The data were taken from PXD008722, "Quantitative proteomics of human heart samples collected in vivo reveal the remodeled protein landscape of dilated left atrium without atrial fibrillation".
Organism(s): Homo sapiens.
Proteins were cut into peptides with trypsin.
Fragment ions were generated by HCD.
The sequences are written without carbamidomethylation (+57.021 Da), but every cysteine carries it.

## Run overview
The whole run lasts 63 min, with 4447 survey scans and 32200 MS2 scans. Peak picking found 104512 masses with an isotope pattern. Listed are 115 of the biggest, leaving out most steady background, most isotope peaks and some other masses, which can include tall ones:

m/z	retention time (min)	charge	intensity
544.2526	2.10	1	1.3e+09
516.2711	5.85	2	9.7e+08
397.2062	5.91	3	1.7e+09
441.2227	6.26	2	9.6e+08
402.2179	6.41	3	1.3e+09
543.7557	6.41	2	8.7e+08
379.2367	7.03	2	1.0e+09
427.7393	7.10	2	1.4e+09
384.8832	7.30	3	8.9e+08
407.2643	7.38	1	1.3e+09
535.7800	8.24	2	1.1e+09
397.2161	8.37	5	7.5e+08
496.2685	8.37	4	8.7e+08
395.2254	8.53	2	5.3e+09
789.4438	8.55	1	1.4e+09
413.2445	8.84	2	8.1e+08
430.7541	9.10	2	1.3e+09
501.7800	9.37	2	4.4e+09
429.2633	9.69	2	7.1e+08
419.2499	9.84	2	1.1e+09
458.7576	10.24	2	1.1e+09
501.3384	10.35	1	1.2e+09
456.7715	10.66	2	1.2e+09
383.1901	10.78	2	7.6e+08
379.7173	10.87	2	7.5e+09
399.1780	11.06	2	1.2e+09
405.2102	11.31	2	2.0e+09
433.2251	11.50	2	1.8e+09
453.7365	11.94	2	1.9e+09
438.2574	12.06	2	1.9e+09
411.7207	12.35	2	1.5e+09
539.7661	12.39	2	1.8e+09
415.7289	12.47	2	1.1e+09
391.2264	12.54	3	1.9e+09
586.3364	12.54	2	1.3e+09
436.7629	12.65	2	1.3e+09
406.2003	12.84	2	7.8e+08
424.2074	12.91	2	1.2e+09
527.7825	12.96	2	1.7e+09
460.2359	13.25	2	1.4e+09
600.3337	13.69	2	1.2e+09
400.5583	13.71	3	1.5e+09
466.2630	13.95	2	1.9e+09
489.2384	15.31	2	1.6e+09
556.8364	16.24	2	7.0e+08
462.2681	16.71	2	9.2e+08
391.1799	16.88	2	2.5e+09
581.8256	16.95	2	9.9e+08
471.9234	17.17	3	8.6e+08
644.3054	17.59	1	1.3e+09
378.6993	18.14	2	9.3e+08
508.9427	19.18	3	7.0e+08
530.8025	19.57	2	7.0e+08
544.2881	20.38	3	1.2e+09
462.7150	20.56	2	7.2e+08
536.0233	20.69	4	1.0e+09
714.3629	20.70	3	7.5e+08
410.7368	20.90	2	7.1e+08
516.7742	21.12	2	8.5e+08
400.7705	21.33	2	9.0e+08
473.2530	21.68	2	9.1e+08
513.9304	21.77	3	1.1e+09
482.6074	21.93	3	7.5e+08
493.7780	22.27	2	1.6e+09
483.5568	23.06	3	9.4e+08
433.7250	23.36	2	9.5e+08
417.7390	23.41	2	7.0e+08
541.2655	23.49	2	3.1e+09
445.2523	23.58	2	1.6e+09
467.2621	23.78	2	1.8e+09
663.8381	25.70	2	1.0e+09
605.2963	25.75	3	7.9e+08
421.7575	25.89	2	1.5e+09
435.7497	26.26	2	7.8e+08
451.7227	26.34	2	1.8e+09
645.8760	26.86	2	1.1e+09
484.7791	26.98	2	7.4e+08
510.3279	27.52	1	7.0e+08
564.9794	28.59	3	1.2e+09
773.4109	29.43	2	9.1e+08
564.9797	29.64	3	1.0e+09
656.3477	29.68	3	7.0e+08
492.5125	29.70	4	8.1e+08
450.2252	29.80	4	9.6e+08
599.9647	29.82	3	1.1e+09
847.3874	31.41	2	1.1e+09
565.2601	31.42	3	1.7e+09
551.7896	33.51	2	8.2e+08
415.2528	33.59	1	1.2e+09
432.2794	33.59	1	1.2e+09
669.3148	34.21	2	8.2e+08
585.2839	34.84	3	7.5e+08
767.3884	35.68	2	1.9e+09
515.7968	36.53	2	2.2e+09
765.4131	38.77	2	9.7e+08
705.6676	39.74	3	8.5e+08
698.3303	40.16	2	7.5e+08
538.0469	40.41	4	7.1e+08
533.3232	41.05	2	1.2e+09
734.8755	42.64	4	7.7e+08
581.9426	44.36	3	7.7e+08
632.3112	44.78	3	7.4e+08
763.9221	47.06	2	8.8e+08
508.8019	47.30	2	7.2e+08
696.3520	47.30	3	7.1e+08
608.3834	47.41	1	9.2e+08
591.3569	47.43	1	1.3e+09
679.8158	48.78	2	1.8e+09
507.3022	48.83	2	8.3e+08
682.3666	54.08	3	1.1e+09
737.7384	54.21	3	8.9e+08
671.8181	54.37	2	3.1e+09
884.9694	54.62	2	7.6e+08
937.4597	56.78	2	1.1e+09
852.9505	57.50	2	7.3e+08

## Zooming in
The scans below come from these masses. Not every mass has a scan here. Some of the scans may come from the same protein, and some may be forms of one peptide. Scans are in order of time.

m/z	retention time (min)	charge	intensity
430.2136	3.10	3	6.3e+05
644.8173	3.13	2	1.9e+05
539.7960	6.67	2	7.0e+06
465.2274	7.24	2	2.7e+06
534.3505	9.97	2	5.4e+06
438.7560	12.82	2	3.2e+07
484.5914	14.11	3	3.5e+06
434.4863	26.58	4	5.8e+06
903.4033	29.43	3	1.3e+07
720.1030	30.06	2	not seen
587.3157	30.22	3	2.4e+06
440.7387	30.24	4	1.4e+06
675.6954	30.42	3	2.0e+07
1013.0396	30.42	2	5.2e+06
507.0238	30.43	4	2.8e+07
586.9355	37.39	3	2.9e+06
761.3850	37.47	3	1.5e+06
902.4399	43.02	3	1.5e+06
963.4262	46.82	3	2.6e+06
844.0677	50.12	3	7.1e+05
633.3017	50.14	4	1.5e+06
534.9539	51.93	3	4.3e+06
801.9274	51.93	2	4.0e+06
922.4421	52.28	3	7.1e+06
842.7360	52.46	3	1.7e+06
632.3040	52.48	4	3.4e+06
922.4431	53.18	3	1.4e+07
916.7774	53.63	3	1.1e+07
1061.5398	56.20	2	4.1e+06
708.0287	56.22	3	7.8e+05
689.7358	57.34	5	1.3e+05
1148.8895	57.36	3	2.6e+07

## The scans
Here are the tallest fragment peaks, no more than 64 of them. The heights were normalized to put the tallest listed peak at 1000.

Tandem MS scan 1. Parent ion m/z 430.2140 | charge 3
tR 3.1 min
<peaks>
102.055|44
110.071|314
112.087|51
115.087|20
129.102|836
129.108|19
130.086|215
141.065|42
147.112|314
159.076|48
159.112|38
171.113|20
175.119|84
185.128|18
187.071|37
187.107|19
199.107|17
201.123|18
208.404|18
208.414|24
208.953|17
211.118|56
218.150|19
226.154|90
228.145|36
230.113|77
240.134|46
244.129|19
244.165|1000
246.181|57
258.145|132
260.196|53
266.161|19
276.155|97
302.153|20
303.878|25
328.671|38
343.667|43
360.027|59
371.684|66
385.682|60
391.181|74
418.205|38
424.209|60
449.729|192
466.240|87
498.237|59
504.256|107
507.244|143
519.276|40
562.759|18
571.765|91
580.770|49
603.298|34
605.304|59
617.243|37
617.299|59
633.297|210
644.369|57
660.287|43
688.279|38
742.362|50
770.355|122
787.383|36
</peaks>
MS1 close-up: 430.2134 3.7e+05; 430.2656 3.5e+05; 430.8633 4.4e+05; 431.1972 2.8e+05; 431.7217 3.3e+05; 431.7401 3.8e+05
Peptide: ARFEEHKN[Deamidated]EK (99%)
Protein: NADH dehydrogenase [ubiquinone] 1 beta subcomplex subunit 9 (NDUFB9, Q9Y6M9)
Fragment assignments:
102.055,imm(E)
110.071,imm(H)
112.087,imm(R-NH3)
129.102,y1-H2O
130.086,y1-NH3
147.112,y1
211.118,b2-NH3
228.145,b2
244.129,internal-KN[Deamidated]
258.145,y2-H2O
266.161,internal-HK
276.155,y2
328.671,y5++
385.682,b6++
391.181,y3
424.209,precursor-H2O+++
449.729,b7++
498.237,b8-H2O++
504.256,b4
507.244,b8++
519.276,y4
562.759,b9-H2O++
571.765,b9++
605.304,a5
633.297,b5
742.362,a6
770.355,b6

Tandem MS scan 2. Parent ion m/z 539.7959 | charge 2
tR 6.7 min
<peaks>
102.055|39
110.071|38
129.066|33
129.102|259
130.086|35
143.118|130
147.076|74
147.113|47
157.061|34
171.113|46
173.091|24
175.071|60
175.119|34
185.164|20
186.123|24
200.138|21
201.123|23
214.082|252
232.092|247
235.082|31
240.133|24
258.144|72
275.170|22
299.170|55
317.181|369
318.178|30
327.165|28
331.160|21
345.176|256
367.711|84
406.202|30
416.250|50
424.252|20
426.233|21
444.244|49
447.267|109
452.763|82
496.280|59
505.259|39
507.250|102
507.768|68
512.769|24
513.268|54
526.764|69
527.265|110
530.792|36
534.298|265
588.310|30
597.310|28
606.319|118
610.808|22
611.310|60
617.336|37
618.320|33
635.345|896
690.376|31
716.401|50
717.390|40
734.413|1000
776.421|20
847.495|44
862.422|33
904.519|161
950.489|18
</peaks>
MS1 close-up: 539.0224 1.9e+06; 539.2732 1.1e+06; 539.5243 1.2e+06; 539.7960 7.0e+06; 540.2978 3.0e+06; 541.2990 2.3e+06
Peptide: SSGIVTSGSRK (99%)
Protein: Protein phosphatase 1 regulatory subunit 3A (PPP1R3A, Q16821)
Fragment assignments:
129.102,y1-H2O
130.086,y1-NH3
143.118,internal-GI-CO
147.076,a2
147.113,y1
157.061,b2-H2O
171.113,internal-GI
175.071,b2
201.123,internal-VT
214.082,b3-H2O
232.092,b3
240.133,internal-SGI-H2O
258.144,internal-SGI
317.181,a4
318.178,y6++
327.165,b4-H2O
345.176,b4
367.711,y7++
416.250,a5
424.252,y8++
426.233,b5-H2O
444.244,b5
447.267,y4
452.763,y9++
496.280,y10++
530.792,precursor-H2O++
534.298,y5
617.336,y6-H2O
618.320,y6-NH3
635.345,y6
716.401,y7-H2O
717.390,y7-NH3
734.413,y7
847.495,y8
904.519,y9

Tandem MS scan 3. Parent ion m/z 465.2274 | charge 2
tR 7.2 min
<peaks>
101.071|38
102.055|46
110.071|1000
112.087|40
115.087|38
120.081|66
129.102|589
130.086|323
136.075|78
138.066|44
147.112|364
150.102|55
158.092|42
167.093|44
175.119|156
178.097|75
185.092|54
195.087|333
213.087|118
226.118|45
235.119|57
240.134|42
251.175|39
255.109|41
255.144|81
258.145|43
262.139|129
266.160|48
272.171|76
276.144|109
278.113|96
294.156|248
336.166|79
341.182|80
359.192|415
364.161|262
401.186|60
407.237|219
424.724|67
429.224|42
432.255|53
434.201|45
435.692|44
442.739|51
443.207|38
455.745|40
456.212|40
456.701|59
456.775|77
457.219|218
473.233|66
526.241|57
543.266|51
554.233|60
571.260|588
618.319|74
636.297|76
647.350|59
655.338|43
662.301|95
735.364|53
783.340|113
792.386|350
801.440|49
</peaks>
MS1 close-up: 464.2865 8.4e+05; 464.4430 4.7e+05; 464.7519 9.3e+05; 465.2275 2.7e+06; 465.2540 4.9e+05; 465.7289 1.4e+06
Peptide: HGVYNPN[Deamidated]K (99%)
Protein: Malate dehydrogenase, mitochondrial (MDH2, P40926)
Fragment assignments:
110.071,imm(H)
129.102,y1-H2O
130.086,y1-NH3
136.075,imm(Y)
147.112,y1
167.093,a2
185.092,internal-PN[Deamidated]-CO
195.087,b2
213.087,internal-PN[Deamidated]
262.139,y2
266.160,a3
276.144,b3-H2O
278.113,internal-YN
294.156,b3
341.182,y3-H2O
359.192,y3
429.224,a4
434.201,internal-GVYN
456.212,y4-NH3
457.219,b4
473.233,y4
543.266,a5
554.233,b5-NH3
571.260,b5
636.297,y5
735.364,y6
783.340,b7
792.386,y7

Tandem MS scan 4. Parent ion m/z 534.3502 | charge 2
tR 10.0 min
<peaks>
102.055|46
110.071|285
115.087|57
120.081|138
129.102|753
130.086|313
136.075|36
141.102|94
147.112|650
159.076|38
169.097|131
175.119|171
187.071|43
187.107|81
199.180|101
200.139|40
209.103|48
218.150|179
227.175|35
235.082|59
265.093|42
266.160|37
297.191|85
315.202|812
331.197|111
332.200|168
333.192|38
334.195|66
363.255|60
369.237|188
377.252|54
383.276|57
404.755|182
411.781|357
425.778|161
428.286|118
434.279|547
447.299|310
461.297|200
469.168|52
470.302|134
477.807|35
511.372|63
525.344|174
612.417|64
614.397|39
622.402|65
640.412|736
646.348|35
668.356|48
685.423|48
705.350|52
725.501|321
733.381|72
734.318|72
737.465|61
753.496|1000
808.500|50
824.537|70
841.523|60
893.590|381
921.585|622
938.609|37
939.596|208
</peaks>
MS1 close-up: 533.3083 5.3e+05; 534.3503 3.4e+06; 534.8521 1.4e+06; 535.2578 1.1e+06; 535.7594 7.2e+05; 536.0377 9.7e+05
Peptide: IIRKEIPAK (99%)
Protein: Adenosine 5'-monophosphoramidase HINT1 (HINT1, P49773)
Fragment assignments:
102.055,imm(E)
129.102,y1-H2O
130.086,y1-NH3
141.102,internal-PA-CO
147.112,y1
169.097,internal-PA
199.180,a2
200.139,y2-H2O
218.150,y2
227.175,b2
297.191,y3-H2O
315.202,y3
377.252,b6++
383.276,b3
425.778,b7++
428.286,y4
461.297,b8++
477.807,y8++
511.372,b4
525.344,precursor-H2O++
612.417,a5
622.402,b5-H2O
640.412,b5
685.423,y6
725.501,a6
753.496,b6
841.523,y7
893.590,a8
921.585,b8

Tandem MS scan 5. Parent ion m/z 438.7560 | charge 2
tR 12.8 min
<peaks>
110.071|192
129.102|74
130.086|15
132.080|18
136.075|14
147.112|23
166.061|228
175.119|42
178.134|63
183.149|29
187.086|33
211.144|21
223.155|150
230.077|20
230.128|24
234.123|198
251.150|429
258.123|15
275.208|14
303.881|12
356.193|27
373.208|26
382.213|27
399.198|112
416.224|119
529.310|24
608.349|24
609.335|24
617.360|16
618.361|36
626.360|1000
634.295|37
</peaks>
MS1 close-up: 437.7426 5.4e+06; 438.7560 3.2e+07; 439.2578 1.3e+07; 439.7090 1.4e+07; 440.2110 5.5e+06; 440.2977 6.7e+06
Peptide: HIPPWVK (75%)
Protein: Developmental pluripotency-associated 5 protein (DPPA5, A6NC42), if the peptide is right
Fragment assignments:
110.071,imm(H)
129.102,y1-H2O
130.086,y1-NH3
147.112,y1
183.149,internal-IP-CO
211.144,internal-IP
223.155,a2
251.150,b2
529.310,y4
609.335,y5-NH3
626.360,y5

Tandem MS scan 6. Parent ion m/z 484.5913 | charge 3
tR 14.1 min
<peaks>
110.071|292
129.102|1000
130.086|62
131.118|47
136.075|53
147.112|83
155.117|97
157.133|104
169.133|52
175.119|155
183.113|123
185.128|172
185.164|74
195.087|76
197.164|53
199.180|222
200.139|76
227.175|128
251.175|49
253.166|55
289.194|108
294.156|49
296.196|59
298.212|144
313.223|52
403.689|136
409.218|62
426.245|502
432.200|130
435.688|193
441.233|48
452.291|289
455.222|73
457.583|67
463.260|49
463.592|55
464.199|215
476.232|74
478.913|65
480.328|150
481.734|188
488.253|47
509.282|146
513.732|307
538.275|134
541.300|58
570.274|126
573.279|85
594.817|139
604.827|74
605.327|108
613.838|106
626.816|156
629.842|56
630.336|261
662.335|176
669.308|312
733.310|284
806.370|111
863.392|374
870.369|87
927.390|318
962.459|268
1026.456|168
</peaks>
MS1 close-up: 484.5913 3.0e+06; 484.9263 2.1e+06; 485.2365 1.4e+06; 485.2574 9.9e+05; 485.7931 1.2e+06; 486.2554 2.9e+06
Peptide: KALIVGHCM[Oxidation]PGPR (99%)
Protein: Large ribosomal subunit protein uL14m (MRPL14, Q6P1L8)
Fragment assignments:
110.071,imm(H)
175.119,y1
183.113,b2-NH3
200.139,b2
294.156,internal-VGH
296.196,b3-NH3
298.212,internal-ALI
313.223,b3
403.689,y7-CH4SO++
409.218,y4-NH3
426.245,y4
432.200,y8-CH4SO++
435.688,y7++
463.260,precursor-CH4SO+++
463.592,precursor-CH4SO+++ isotope
464.199,y8++
478.913,precursor-NH3+++
481.734,y9-CH4SO++
509.282,y5-CH4SO
513.732,y9++
538.275,y10-CH4SO++
570.274,y10++
573.279,y5
594.817,y11-CH4SO++
626.816,y11++
630.336,y12-CH4SO++
662.335,y12++
669.308,y6-CH4SO
733.310,y6
806.370,y7-CH4SO
863.392,y8-CH4SO
870.369,y7
927.390,y8
962.459,y9-CH4SO
1026.456,y9

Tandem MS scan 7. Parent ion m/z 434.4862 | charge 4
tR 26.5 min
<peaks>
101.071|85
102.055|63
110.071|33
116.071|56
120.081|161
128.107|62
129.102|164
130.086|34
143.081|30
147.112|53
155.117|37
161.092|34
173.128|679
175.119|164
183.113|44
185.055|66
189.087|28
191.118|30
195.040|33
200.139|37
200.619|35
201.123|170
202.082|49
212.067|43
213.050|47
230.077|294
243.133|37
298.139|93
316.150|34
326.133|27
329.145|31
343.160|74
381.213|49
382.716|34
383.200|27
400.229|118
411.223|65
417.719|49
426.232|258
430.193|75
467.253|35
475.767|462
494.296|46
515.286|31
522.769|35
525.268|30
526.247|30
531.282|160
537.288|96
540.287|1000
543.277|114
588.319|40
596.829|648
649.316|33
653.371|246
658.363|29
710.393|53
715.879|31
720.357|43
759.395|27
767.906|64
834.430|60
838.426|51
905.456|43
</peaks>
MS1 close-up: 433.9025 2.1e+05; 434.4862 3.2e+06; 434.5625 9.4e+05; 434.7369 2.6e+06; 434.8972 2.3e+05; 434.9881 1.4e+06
Peptide: TVDNLLEVSARHPQR (99%)
Protein: Heat shock protein beta-2 (HSPB2, Q16082)
Fragment assignments:
101.071,imm(Q)
102.055,imm(E)
110.071,imm(H)
173.128,a2
175.119,y1
183.113,b2-H2O
200.619,y3++
201.123,b2
202.082,internal-DN-CO
230.077,internal-DN
243.133,internal-LE
298.139,b3-H2O
316.150,b3
329.145,internal-VDN
343.160,internal-DNL
382.716,y6++
383.200,y3-NH3
400.229,y3
417.719,y7-NH3++
426.232,y7++
430.193,b4
467.253,y8-NH3++
475.767,y8++
525.268,b5-H2O
526.247,b5-NH3
531.282,y9-H2O++
537.288,y4
540.287,y9++
543.277,b5
588.319,y10-NH3++
596.829,y10++
653.371,y11++
710.393,y12++
759.395,y13-NH3++
767.906,y13++
834.430,y7-NH3

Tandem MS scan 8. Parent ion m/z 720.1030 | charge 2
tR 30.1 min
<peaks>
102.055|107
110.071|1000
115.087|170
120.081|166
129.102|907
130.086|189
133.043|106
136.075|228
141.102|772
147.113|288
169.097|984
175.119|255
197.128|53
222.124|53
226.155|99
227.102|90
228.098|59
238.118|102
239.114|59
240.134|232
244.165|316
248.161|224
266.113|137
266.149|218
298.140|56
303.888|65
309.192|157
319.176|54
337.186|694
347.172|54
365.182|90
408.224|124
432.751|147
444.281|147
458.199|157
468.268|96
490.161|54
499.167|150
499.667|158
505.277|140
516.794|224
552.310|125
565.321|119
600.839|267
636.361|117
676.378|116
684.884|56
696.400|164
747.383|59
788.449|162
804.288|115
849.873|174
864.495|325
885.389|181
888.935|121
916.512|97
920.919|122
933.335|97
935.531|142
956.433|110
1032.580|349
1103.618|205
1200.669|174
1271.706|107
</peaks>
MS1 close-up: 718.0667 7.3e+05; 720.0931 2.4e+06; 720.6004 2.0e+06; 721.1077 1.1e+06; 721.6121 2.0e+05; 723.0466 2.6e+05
Peptide: no confident match

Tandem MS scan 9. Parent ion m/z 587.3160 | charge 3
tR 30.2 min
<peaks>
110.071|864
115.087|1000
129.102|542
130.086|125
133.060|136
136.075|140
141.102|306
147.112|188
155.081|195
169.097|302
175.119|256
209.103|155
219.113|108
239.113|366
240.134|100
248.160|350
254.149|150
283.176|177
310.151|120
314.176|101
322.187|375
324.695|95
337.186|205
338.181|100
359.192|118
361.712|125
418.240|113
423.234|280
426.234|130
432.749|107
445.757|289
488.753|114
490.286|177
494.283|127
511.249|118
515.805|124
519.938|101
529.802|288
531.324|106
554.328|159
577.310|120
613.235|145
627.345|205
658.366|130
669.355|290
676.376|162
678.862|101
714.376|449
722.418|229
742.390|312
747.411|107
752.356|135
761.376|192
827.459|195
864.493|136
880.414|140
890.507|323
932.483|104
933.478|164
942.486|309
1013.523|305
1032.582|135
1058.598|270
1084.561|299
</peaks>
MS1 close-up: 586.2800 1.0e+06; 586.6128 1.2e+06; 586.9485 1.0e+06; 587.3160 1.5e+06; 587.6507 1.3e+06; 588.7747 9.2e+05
Peptide: IAHTPGVAADLSHIETK (99%)
Protein: Malate dehydrogenase, mitochondrial (MDH2, P40926)
Fragment assignments:
110.071,imm(H)
129.102,y1-H2O
130.086,y1-NH3
147.112,y1
248.160,y2
254.149,internal-PGV
310.151,internal-AHT
314.176,y5++
322.187,b3
338.181,internal-LSH
359.192,y3-H2O
423.234,b4
490.286,y4
511.249,internal-PGVAAD
577.310,b6
627.345,y5
658.366,b7-H2O
669.355,y13++
676.376,b7
714.376,y6
747.411,b8
827.459,y7
933.478,b10
942.486,y8
1013.523,y9
1084.561,y10

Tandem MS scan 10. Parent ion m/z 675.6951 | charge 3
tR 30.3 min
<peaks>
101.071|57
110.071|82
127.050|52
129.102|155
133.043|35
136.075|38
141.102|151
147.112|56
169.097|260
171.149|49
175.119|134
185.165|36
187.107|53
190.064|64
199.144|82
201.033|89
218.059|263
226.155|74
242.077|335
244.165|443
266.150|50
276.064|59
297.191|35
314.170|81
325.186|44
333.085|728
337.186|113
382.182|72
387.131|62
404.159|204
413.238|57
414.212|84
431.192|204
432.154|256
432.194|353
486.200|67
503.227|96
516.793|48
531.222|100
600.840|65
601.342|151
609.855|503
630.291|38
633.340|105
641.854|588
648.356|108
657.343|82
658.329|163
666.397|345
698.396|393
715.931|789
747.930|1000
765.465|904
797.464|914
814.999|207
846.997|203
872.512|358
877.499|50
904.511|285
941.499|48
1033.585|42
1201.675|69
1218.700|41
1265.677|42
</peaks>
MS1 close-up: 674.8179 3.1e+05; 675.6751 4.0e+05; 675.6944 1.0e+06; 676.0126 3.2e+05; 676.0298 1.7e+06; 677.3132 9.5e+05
Peptide: GCDVVVIPAGVPRKPGM[Oxidation]TR (90%)
Protein: Malate dehydrogenase, mitochondrial (MDH2, P40926)
Fragment assignments:
133.043,imm(C(cam))
141.102,internal-PA-CO
169.097,internal-PA
171.149,internal-VV-CO
175.119,y1
190.064,a2
199.144,internal-VV
218.059,b2
226.155,internal-KP
276.064,internal-CD
314.170,internal-DVV
325.186,internal-PAGV
333.085,b3
404.159,a4
413.238,internal-DVVV
432.154,b4
503.227,a5
531.222,b5
609.855,y12-CH4SO++
630.291,b6
633.340,y12-NH3++
641.854,y12++
666.397,y13-CH4SO++
698.396,y13++
715.931,y14-CH4SO++
747.930,y14++
765.465,y15-CH4SO++
797.464,y15++
814.999,y16-CH4SO++
846.997,y16++
872.512,y17-CH4SO++
904.511,y17++
941.499,y8-NH3
1218.700,y12-CH4SO
1265.677,y12-NH3

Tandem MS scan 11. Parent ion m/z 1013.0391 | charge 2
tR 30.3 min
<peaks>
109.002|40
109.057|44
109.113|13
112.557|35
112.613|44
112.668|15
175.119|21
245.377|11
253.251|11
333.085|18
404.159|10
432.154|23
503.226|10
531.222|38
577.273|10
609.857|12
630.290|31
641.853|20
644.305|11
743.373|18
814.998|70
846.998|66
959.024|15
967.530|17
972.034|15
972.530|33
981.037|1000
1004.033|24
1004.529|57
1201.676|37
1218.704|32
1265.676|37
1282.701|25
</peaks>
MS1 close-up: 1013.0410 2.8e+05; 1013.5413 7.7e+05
The same neutral mass as scan 10, in a different charge state and at about the same time. Recurring here: that scan's b3, b4, b5, b6, y1, y12++ and y16++.
Peptide: GCDVVVIPAGVPRKPGM[Oxidation]TR (90%)
Protein: Malate dehydrogenase, mitochondrial (MDH2, P40926)
Fragment assignments:
175.119,y1
333.085,b3
404.159,a4
432.154,b4
503.226,a5
531.222,b5
577.273,y5
609.857,y12-CH4SO++
630.290,b6
641.853,y12++
743.373,b7
814.998,y16-CH4SO++
846.998,y16++
981.037,precursor-CH4SO++
1004.033,precursor-H2O++
1004.529,precursor-NH3++
1218.704,y12-CH4SO
1265.676,y12-NH3
1282.701,y12

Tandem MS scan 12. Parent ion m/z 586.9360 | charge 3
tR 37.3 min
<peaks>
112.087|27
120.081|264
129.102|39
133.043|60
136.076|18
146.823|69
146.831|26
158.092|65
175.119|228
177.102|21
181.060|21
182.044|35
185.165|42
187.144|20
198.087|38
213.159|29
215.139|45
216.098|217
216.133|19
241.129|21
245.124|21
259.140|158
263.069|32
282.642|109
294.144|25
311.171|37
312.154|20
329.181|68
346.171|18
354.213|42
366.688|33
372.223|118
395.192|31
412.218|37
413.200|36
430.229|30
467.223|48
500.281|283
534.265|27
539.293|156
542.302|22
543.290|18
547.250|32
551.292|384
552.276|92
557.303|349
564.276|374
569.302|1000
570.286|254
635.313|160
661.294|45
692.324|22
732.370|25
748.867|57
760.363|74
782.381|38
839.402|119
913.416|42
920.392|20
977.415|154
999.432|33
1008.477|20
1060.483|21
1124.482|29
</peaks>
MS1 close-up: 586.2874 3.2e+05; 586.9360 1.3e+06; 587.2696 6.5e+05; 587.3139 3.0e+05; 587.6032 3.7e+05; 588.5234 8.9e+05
Peptide: DM[Oxidation]IREVCGFAPYER (99%)
Protein: Large ribosomal subunit protein eL36 (RPL36, Q9Y3U8)
Fragment assignments:
112.087,imm(R-NH3)
120.081,imm(F)
133.043,imm(C(cam))
136.076,imm(Y)
158.092,y1-NH3
175.119,y1
263.069,b2
282.642,y4++
312.154,b3-CH4SO
467.223,y3
547.250,y4-NH3
564.276,y4
635.313,y5
661.294,b5
692.324,y11++
732.370,a6
748.867,y12++
760.363,b6
782.381,y6
839.402,y7
913.416,b8-CH4SO
920.392,b7
977.415,b8
999.432,y8
1060.483,b9-CH4SO
1124.482,b9

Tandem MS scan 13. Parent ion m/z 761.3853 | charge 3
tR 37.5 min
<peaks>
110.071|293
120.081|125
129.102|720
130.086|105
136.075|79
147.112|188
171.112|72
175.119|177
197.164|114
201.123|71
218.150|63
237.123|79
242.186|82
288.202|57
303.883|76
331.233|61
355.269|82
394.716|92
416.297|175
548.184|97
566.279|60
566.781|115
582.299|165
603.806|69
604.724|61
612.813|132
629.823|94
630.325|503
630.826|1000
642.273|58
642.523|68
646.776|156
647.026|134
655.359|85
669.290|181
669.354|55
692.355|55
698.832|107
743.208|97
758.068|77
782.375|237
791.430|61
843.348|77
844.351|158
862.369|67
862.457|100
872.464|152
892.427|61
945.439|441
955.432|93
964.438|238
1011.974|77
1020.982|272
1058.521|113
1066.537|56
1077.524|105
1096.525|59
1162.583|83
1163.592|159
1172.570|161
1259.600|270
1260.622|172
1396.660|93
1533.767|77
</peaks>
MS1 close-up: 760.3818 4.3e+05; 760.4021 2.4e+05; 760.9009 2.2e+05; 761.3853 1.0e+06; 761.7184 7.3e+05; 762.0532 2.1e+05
Peptide: KLISVDTEHSNIYLQN[Ammonia-loss]GPDR (50%) / KLISVDTEHSNIYLQ[Ammonia-loss]NGPDR (20%)
Protein: Ceruloplasmin (CP, P00450), if the peptide is right
Fragment assignments, taking the likeliest candidate:
110.071,imm(H)
136.075,imm(Y)
175.119,y1
242.186,b2
355.269,b3
603.806,b11-H2O++
612.813,b11++
669.290,y6
669.354,b12++
698.832,y12++
782.375,y7
862.457,b15-H2O++
945.439,y8
955.432,y17-H2O++
964.438,y17++
1011.974,y18-H2O++
1020.982,y18++
1058.521,y9
1077.524,y19++
1172.570,y10
1259.600,y11
1396.660,y12

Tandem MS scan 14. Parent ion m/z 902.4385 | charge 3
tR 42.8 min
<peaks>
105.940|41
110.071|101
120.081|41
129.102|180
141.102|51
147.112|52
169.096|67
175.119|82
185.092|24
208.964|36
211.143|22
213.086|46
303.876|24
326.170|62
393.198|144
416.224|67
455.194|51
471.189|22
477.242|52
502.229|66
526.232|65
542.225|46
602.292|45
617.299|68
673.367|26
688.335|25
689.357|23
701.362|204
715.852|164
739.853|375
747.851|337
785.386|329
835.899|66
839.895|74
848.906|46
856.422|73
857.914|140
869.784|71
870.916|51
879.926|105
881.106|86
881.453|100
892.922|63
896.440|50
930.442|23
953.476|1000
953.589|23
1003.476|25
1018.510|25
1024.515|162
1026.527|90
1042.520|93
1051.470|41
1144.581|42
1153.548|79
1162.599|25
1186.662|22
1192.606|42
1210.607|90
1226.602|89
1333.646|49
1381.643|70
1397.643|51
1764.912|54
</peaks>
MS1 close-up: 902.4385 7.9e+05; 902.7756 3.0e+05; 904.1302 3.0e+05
Peptide: AKAAEMVPDLPSPPM[Oxidation]EAPAPASNPSGR isolated at M+1 (90%)
Protein: TOM1-like protein 2 (TOM1L2, Q6ZVM7)
Fragment assignments:
141.102,internal-AP-CO
169.096,internal-AP
175.119,y1
185.092,internal-PS
211.143,internal-LP
213.086,internal-PD
326.170,internal-PDL
393.198,y8++
416.224,y4
471.189,internal-PPM[Oxidation]E
477.242,y10++
526.232,internal-PSPPM[Oxidation]
542.225,internal-PPM[Oxidation]EA
602.292,b6
617.299,y6
673.367,a7
688.335,y7
701.362,b7
715.852,y15-CH4SO++
747.851,y15++
785.386,y8
839.895,y17++
856.422,y9
896.440,y18++
953.476,y10
1024.515,y11
1026.527,b10
1153.548,y12
1192.606,b12-H2O
1210.607,b12
1333.646,y14-CH4SO
1397.643,y14

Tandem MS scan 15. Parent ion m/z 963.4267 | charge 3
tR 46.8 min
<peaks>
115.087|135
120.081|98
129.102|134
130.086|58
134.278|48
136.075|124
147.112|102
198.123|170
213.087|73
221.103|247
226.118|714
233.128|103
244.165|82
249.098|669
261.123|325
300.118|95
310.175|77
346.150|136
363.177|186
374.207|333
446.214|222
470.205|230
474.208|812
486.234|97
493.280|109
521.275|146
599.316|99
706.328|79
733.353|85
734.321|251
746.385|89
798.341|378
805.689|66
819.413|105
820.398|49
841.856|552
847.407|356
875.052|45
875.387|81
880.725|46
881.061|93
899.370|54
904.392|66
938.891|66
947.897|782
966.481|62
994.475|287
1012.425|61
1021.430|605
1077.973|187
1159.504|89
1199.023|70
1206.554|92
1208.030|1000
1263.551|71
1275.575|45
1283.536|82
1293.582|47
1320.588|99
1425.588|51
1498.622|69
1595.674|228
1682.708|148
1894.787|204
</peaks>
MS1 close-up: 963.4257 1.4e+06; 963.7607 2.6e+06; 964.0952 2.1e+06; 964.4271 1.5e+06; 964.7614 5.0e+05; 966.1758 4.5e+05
Peptide: [Gln->pyro-Glu]-QHPQPYIFPDSPGGTSYERYDCYK (99%)
Protein: NADH dehydrogenase [ubiquinone] 1 beta subcomplex subunit 9 (NDUFB9, Q9Y6M9)
Fragment assignments:
120.081,imm(F)
129.102,y1-H2O
130.086,y1-NH3
136.075,imm(Y)
147.112,y1
198.123,internal-PQ-CO
213.087,internal-PD
221.103,a2
226.118,internal-PQ
233.128,internal-PY-CO
249.098,b2
261.123,internal-PY
300.118,internal-PDS
310.175,y2
346.150,b3
363.177,internal-HPQ
374.207,internal-PYI
446.214,a4
470.205,y3
474.208,b4
486.234,internal-PQPY
521.275,internal-PYIF
599.316,internal-PQPYI
706.328,a6
733.353,internal-PYIFPD
734.321,b6
746.385,internal-PQPYIF
798.341,y13++
819.413,a7
841.856,y14++
847.407,b7
880.725,y22+++
881.061,y22+++ isotope
899.370,y15++
904.392,y6
938.891,y16-H2O++
947.897,y16++
966.481,a8
994.475,b8
1012.425,y17-H2O++
1021.430,y17++
1077.973,y18++
1159.504,y19++
1199.023,y20-H2O++
1206.554,b10
1208.030,y20++
1263.551,y21-NH3++
1275.575,b11-H2O
1283.536,y9
1293.582,b11
1320.588,y22++
1498.622,y12
1595.674,y13
1682.708,y14
1894.787,y16

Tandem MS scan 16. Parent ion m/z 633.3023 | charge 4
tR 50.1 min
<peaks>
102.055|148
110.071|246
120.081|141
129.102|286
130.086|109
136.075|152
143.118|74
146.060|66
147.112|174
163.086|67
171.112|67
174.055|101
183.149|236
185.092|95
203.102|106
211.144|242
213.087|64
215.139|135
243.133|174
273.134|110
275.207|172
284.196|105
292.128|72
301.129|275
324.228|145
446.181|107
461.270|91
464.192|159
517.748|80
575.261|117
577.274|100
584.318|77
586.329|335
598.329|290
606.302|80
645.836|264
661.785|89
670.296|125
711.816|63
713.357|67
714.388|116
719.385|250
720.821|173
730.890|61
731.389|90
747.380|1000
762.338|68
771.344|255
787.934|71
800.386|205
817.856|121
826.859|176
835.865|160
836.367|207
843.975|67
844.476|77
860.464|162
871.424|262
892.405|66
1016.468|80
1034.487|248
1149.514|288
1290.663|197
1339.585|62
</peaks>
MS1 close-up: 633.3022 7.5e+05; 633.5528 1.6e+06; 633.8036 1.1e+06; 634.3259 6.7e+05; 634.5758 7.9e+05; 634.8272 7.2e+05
Peptide: HYYIGIIETTW[Trp->Kynurenin]DYASDHGEKK (90%)
Protein: Ceruloplasmin (CP, P00450)
Fragment assignments:
102.055,imm(E)
110.071,imm(H)
129.102,y1-H2O
130.086,y1-NH3
136.075,imm(Y)
143.118,internal-IG-CO
147.112,y1
171.112,internal-IG
185.092,internal-TT-H2O
203.102,internal-TT
215.139,internal-IE-CO
243.133,internal-IE
273.134,a2
275.207,y2
284.196,internal-IGI
292.128,internal-TW[Trp->Kynurenin]
301.129,b2
446.181,b3-H2O
461.270,y4
464.192,b3
517.748,y9++
575.261,y10++
577.274,b4
598.329,y5
661.785,y11-NH3++
670.296,y11++
711.816,y12-H2O++
713.357,y6
719.385,a6
720.821,y12++
747.380,b6
762.338,y13-H2O++
771.344,y13++
800.386,y7
826.859,y14-H2O++
835.865,y14++
836.367,y14++ isotope
860.464,b7
871.424,y8
892.405,y15++
1016.468,y9-H2O
1034.487,y9
1149.514,y10
1339.585,y11

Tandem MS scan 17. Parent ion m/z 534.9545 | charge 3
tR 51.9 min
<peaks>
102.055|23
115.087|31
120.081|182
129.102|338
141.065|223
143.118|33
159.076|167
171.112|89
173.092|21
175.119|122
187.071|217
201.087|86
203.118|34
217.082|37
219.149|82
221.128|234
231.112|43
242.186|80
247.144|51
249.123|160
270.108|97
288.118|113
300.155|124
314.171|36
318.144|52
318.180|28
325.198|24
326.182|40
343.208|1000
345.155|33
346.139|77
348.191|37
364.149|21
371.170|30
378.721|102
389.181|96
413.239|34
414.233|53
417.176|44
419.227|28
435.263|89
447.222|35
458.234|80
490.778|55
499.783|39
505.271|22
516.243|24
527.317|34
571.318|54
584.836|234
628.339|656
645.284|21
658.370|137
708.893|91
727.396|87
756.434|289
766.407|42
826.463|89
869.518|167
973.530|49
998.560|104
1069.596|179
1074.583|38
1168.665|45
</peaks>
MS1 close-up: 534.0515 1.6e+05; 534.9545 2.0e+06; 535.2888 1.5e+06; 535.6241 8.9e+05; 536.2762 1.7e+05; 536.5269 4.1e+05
Peptide: AN[Deamidated]TFVAELKGLDPAR (99%)
Protein: Malate dehydrogenase, mitochondrial (MDH2, P40926)
Fragment assignments:
102.055,imm(E)
120.081,imm(F)
143.118,internal-VA-CO
159.076,a2
171.112,internal-VA
173.092,internal-AE-CO
175.119,y1
187.071,b2
201.087,internal-AE
217.082,internal-N[Deamidated]T
219.149,internal-FV-CO
221.128,internal-TF-CO
231.112,internal-TF-H2O
242.186,internal-LK
247.144,internal-FV
249.123,internal-TF
270.108,b3-H2O
288.118,b3
300.155,internal-VAE
314.171,internal-AEL
318.180,internal-FVA
325.198,y3-H2O
326.182,y3-NH3
343.208,y3
346.139,internal-N[Deamidated]TF-H2O
348.191,internal-TFV
364.149,internal-N[Deamidated]TF
378.721,y7++
413.239,internal-VAEL
414.233,internal-KGLD
417.176,b4-H2O
419.227,internal-TFVA
435.263,y8++
447.222,internal-FVAE
458.234,y4
490.778,y9-H2O++
499.783,y9++
516.243,b5-H2O
571.318,y5
584.836,y11++
628.339,y6
658.370,y12++
708.893,y13++
756.434,y7
766.407,y14++
869.518,y8
998.560,y9
1069.596,y10
1168.665,y11

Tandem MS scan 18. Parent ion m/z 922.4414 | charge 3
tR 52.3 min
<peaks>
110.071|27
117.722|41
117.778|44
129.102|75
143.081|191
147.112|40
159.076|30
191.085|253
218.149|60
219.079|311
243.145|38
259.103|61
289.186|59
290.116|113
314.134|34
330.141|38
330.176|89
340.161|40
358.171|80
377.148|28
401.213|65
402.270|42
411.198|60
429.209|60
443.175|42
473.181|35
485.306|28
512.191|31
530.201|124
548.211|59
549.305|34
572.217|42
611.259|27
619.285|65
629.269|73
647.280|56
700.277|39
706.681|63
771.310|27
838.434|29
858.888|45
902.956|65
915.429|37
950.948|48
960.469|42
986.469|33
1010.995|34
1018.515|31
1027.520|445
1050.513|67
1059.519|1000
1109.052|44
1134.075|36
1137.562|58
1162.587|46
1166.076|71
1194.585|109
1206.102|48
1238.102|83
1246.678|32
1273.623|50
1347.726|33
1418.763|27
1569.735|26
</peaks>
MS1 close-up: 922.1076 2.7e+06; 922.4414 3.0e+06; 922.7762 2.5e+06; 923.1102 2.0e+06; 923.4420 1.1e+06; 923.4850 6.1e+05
Peptide: SMASGGGVPTDEEQATGLEREIM[Oxidation]LAAK isolated at M+1 (99%)
Protein: Cytochrome c oxidase subunit 5B, mitochondrial (COX5B, P10606)
Fragment assignments:
129.102,y1-H2O
143.081,internal-AA
147.112,y1
159.076,internal-AS
191.085,a2
218.149,y2
219.079,b2
259.103,internal-SGGG
289.186,y3
290.116,b3
314.134,internal-PTD
358.171,internal-QATG
377.148,b4
402.270,y4
443.175,internal-PTDE
473.181,b6-H2O
485.306,y5-CH4SO
530.201,b7-H2O
548.211,b7
549.305,y5
572.217,internal-PTDEE
619.285,a8
629.269,b8-H2O
647.280,b8
700.277,internal-PTDEEQ
838.434,y15++
902.956,y16++
960.469,y17++
1010.995,y18++
1027.520,y19-CH4SO++
1050.513,y19-H2O++
1059.519,y19++
1109.052,y20++
1134.075,y22-CH4SO++
1137.562,y21++
1162.587,y23-CH4SO++
1166.076,y22++
1194.585,y23++
1206.102,y24-CH4SO++
1238.102,y24++
1246.678,y11
1273.623,y25++
1347.726,y12
1418.763,y13

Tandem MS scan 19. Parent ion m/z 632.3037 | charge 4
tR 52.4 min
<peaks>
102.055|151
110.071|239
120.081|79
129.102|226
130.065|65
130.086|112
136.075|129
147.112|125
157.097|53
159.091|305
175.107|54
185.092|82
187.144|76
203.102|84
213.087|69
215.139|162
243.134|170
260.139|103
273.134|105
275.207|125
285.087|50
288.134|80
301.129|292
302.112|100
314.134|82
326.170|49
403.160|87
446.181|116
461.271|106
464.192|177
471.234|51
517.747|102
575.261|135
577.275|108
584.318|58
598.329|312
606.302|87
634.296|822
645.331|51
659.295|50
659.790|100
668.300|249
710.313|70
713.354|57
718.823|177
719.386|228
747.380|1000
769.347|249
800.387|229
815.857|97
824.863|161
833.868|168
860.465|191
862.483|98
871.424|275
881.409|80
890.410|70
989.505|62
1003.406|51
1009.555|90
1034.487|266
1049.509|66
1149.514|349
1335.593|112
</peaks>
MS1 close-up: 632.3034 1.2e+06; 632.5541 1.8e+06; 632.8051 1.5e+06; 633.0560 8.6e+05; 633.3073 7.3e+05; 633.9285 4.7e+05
Compared with scan 16, this peptide measures about 3.99 Da lighter. Recurring here: that scan's y5, y6, y7, y8, y9, y9++, y10 and y10++. Shifted by that mass, divided by the ion's charge: scan 16's y11 to 1335.593, y11++ to 668.300, y12++ to 718.823, y13++ to 769.347, y14++ to 833.868.
Peptide: HYYIGIIETTWDYASDHGEKK (99%)
Protein: Ceruloplasmin (CP, P00450)
Fragment assignments:
102.055,imm(E)
110.071,imm(H)
129.102,y1-H2O
130.086,y1-NH3
136.075,imm(Y)
147.112,y1
159.091,imm(W)
175.107,internal-TT-CO
185.092,internal-TT-H2O
203.102,internal-TT
215.139,internal-IE-CO
243.134,internal-IE
260.139,internal-TW-CO
273.134,a2
275.207,y2
288.134,internal-TW
301.129,b2
302.112,internal-WD
403.160,internal-TWD
446.181,b3-H2O
461.271,y4
464.192,b3
517.747,y9++
575.261,y10++
577.275,b4
598.329,y5
606.302,a5
634.296,b5
659.295,y11-H2O++
659.790,y11-NH3++
668.300,y11++
710.313,y12-NH3++
713.354,y6
718.823,y12++
719.386,a6
747.380,b6
769.347,y13++
800.387,y7
824.863,y14-H2O++
833.868,y14++
860.465,b7
871.424,y8
881.409,y15-H2O++
890.410,y15++
989.505,b8
1034.487,y9
1149.514,y10
1335.593,y11

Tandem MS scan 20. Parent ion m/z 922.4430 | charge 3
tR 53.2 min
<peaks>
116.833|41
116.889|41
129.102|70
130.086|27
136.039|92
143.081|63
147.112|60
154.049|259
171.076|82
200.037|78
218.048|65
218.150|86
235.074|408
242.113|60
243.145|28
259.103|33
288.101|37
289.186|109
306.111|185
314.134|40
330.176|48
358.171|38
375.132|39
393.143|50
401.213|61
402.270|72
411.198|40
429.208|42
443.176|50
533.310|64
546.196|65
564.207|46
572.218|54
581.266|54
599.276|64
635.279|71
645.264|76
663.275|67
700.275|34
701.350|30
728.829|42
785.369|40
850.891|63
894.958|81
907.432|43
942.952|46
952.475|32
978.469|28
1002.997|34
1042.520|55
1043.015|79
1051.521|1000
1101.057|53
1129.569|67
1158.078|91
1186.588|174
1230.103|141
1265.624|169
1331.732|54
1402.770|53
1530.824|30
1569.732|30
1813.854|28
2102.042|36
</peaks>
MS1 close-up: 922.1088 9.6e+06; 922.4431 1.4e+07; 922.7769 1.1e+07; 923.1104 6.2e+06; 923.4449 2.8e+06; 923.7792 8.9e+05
Peptide: SM[Oxidation]ASGGGVPTDEEQATGLEREIMLAAK isolated at M+1 (99%)
Protein: Cytochrome c oxidase subunit 5B, mitochondrial (COX5B, P10606)
Fragment assignments:
129.102,y1-H2O
130.086,y1-NH3
143.081,internal-AA
147.112,y1
171.076,b2-CH4SO
218.150,y2
235.074,b2
242.113,b3-CH4SO
259.103,internal-SGGG
288.101,b3-H2O
289.186,y3
306.111,b3
314.134,internal-PTD
358.171,internal-QATG
375.132,b4-H2O
393.143,b4
402.270,y4
443.176,internal-PTDE
533.310,y5
546.196,b7-H2O
564.207,b7
572.218,internal-PTDEE
599.276,b8-CH4SO
635.279,a8
645.264,b8-H2O
663.275,b8
700.275,internal-PTDEEQ
894.958,y16++
952.475,y17++
1002.997,y18++
1042.520,y19-H2O++
1043.015,y19-NH3++
1051.521,y19++
1101.057,y20++
1129.569,y21++
1158.078,y22++
1186.588,y23++
1230.103,y24++
1265.624,y25++
1331.732,y12
1402.770,y13
1530.824,y14
2102.042,y19

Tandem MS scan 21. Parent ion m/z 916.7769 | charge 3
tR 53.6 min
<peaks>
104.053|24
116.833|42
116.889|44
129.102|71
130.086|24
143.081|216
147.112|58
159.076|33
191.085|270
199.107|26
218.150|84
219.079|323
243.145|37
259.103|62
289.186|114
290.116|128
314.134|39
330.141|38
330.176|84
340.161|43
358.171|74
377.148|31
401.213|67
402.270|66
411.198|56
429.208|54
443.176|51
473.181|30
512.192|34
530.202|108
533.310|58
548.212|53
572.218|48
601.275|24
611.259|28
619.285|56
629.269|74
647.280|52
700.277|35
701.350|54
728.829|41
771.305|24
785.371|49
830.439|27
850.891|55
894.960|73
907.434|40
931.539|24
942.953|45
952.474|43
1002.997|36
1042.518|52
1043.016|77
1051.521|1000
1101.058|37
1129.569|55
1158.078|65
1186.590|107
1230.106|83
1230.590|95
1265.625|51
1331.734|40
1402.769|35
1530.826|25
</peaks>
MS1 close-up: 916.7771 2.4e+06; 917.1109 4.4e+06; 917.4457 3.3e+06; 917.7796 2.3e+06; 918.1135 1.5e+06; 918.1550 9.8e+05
Peptide: SMASGGGVPTDEEQATGLEREIMLAAK (99%)
Protein: Cytochrome c oxidase subunit 5B, mitochondrial (COX5B, P10606)
Fragment assignments:
104.053,imm(M)
129.102,y1-H2O
130.086,y1-NH3
143.081,internal-AA
147.112,y1
159.076,internal-AS
191.085,a2
199.107,internal-PT
218.150,y2
219.079,b2
259.103,internal-SGGG
289.186,y3
290.116,b3
314.134,internal-PTD
358.171,internal-QATG
377.148,b4
402.270,y4
443.176,internal-PTDE
473.181,b6-H2O
530.202,b7-H2O
533.310,y5
548.212,b7
572.218,internal-PTDEE
619.285,a8
629.269,b8-H2O
647.280,b8
700.277,internal-PTDEEQ
830.439,y15++
894.960,y16++
931.539,y8
952.474,y17++
1002.997,y18++
1042.518,y19-H2O++
1043.016,y19-NH3++
1051.521,y19++
1101.058,y20++
1129.569,y21++
1158.078,y22++
1186.590,y23++
1230.106,y24++
1265.625,y25++
1331.734,y12
1402.769,y13
1530.826,y14

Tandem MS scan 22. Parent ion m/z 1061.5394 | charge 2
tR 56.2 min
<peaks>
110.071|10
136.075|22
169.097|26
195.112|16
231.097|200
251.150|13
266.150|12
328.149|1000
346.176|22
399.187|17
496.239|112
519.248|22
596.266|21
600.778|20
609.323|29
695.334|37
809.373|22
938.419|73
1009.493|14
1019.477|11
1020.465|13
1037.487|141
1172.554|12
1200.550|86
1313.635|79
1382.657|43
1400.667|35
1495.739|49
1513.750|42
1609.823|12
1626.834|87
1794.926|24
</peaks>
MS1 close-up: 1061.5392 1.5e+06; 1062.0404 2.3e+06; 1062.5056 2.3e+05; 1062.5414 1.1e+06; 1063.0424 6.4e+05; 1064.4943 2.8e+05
Peptide: HLDTEVNEVYISLLPAPPD (99%)
Protein: Heat shock protein beta-2 (HSPB2, Q16082)
Fragment assignments:
110.071,imm(H)
136.075,imm(Y)
169.097,internal-PA
195.112,internal-PP
231.097,y2
251.150,b2
266.150,internal-PAP
328.149,y3
399.187,y4
496.239,y5
519.248,b9++
596.266,b5
600.778,b10++
609.323,y6
695.334,b6
809.373,b7
938.419,b8
1009.493,a9
1019.477,b9-H2O
1020.465,b9-NH3
1037.487,b9
1172.554,a10
1200.550,b10
1313.635,b11
1382.657,b12-H2O
1400.667,b12
1495.739,b13-H2O
1513.750,b13
1626.834,b14
1794.926,b16

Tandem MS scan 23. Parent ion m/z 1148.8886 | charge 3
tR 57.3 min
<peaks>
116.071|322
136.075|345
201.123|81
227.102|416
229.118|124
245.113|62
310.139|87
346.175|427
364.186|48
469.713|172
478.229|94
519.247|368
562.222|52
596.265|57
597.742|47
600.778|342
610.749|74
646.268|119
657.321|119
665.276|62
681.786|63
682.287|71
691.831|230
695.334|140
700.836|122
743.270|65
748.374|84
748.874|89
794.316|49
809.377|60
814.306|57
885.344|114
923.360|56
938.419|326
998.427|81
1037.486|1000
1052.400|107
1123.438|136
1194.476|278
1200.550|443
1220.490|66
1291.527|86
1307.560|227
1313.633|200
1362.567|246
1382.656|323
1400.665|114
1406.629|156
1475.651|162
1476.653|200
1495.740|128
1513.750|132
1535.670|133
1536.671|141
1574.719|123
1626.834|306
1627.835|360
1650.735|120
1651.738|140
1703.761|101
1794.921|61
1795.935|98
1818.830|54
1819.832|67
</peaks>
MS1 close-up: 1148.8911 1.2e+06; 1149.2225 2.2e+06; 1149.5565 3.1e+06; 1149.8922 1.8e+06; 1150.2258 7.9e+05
Relative to scan 22, the neutral mass is about 1322.58 Da heavier. Recurring here: that scan's b9++, b10, b10++, b11, b12, b13, b14 and b16. Moved by the same mass: that scan's y3 to 1650.735 (y15 here), y5 to 1818.830 (y17 here).
Peptide: HLDTEVNEVYISLLPAPPDPEEEEEAAIVEP (90%)
Protein: Heat shock protein beta-2 (HSPB2, Q16082)
Fragment assignments:
116.071,y1
136.075,imm(Y)
201.123,internal-IS
227.102,y2-H2O
229.118,internal-LD
245.113,y2
310.139,internal-PPD
346.175,internal-YIS-H2O
364.186,internal-YIS
469.713,b8++
478.229,internal-PAPPD
519.247,b9++
596.265,b5
600.778,b10++
657.321,b11++
665.276,internal-PPDPEE
691.831,b12-H2O++
695.334,b6
700.836,b12++
743.270,internal-PEEEEE
748.374,b13-H2O++
748.874,b13-H2O++ isotope
809.377,b7
938.419,b8
1037.486,b9
1200.550,b10
1313.633,b11
1382.656,b12-H2O
1400.665,b12
1495.740,b13-H2O
1513.750,b13
1535.670,y14-H2O
1536.671,y14-H2O isotope
1626.834,b14
1627.835,b14 isotope
1650.735,y15
1651.738,y15 isotope
1703.761,y16-H2O
1794.921,b16
1795.935,b16 isotope
1818.830,y17
1819.832,y17 isotope

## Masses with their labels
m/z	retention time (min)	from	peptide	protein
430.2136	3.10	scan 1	ARFEEHKN[Deamidated]EK	NDUFB9
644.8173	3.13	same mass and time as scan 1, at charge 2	ARFEEHKN[Deamidated]EK	NDUFB9
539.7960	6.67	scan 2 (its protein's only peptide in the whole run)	SSGIVTSGSRK	PPP1R3A (rests on one peptide)
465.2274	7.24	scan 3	HGVYNPN[Deamidated]K	MDH2
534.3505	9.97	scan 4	IIRKEIPAK	HINT1
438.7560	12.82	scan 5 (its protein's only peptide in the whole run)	HIPPWVK (uncertain)	DPPA5, if the peptide is right (rests on one peptide)
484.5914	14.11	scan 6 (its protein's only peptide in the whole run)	KALIVGHCM[Oxidation]PGPR	MRPL14 (rests on one peptide)
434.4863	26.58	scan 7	TVDNLLEVSARHPQR	HSPB2
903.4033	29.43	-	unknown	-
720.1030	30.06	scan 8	unknown	-
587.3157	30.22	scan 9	IAHTPGVAADLSHIETK	MDH2
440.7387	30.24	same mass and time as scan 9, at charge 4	IAHTPGVAADLSHIETK	MDH2
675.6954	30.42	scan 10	GCDVVVIPAGVPRKPGM[Oxidation]TR	MDH2
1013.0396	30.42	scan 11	GCDVVVIPAGVPRKPGM[Oxidation]TR	MDH2
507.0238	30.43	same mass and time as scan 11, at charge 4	GCDVVVIPAGVPRKPGM[Oxidation]TR	MDH2
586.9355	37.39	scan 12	DM[Oxidation]IREVCGFAPYER	RPL36
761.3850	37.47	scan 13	KLISVDTEHSNIYLQN[Ammonia-loss]GPDR (uncertain)	CP, if the peptide is right
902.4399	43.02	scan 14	AKAAEMVPDLPSPPM[Oxidation]EAPAPASNPSGR isolated at M+1	TOM1L2
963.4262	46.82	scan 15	[Gln->pyro-Glu]-QHPQPYIFPDSPGGTSYERYDCYK	NDUFB9
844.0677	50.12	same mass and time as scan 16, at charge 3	HYYIGIIETTW[Trp->Kynurenin]DYASDHGEKK	CP
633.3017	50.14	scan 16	HYYIGIIETTW[Trp->Kynurenin]DYASDHGEKK	CP
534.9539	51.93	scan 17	AN[Deamidated]TFVAELKGLDPAR	MDH2
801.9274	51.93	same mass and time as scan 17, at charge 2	AN[Deamidated]TFVAELKGLDPAR	MDH2
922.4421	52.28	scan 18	SMASGGGVPTDEEQATGLEREIM[Oxidation]LAAK isolated at M+1	COX5B
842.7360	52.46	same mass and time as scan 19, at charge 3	HYYIGIIETTWDYASDHGEKK	CP
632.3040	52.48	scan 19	HYYIGIIETTWDYASDHGEKK	CP
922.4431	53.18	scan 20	SM[Oxidation]ASGGGVPTDEEQATGLEREIMLAAK isolated at M+1	COX5B
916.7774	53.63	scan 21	SMASGGGVPTDEEQATGLEREIMLAAK	COX5B
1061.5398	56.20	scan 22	HLDTEVNEVYISLLPAPPD	HSPB2
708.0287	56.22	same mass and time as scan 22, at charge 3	HLDTEVNEVYISLLPAPPD	HSPB2
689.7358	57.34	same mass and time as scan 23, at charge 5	HLDTEVNEVYISLLPAPPDPEEEEEAAIVEP	HSPB2
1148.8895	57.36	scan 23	HLDTEVNEVYISLLPAPPDPEEEEEAAIVEP	HSPB2

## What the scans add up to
- Scans 1 and 15: 2 peptides of NADH dehydrogenase [ubiquinone] 1 beta subcomplex subunit 9 (NDUFB9, Q9Y6M9). These scans cover residues 46-55 and 75-98 of its 179 residues.
- Scans 3, 9, 10, 11 and 17: 4 peptides of Malate dehydrogenase, mitochondrial (MDH2, P40926). These scans cover residues 58-74, 92-110, 158-165 and 177-191 of its 338 residues.
- Scans 7, 22 and 23: 3 peptides of Heat shock protein beta-2 (HSPB2, Q16082). These scans cover residues 92-106 and 152-182 of its 182 residues.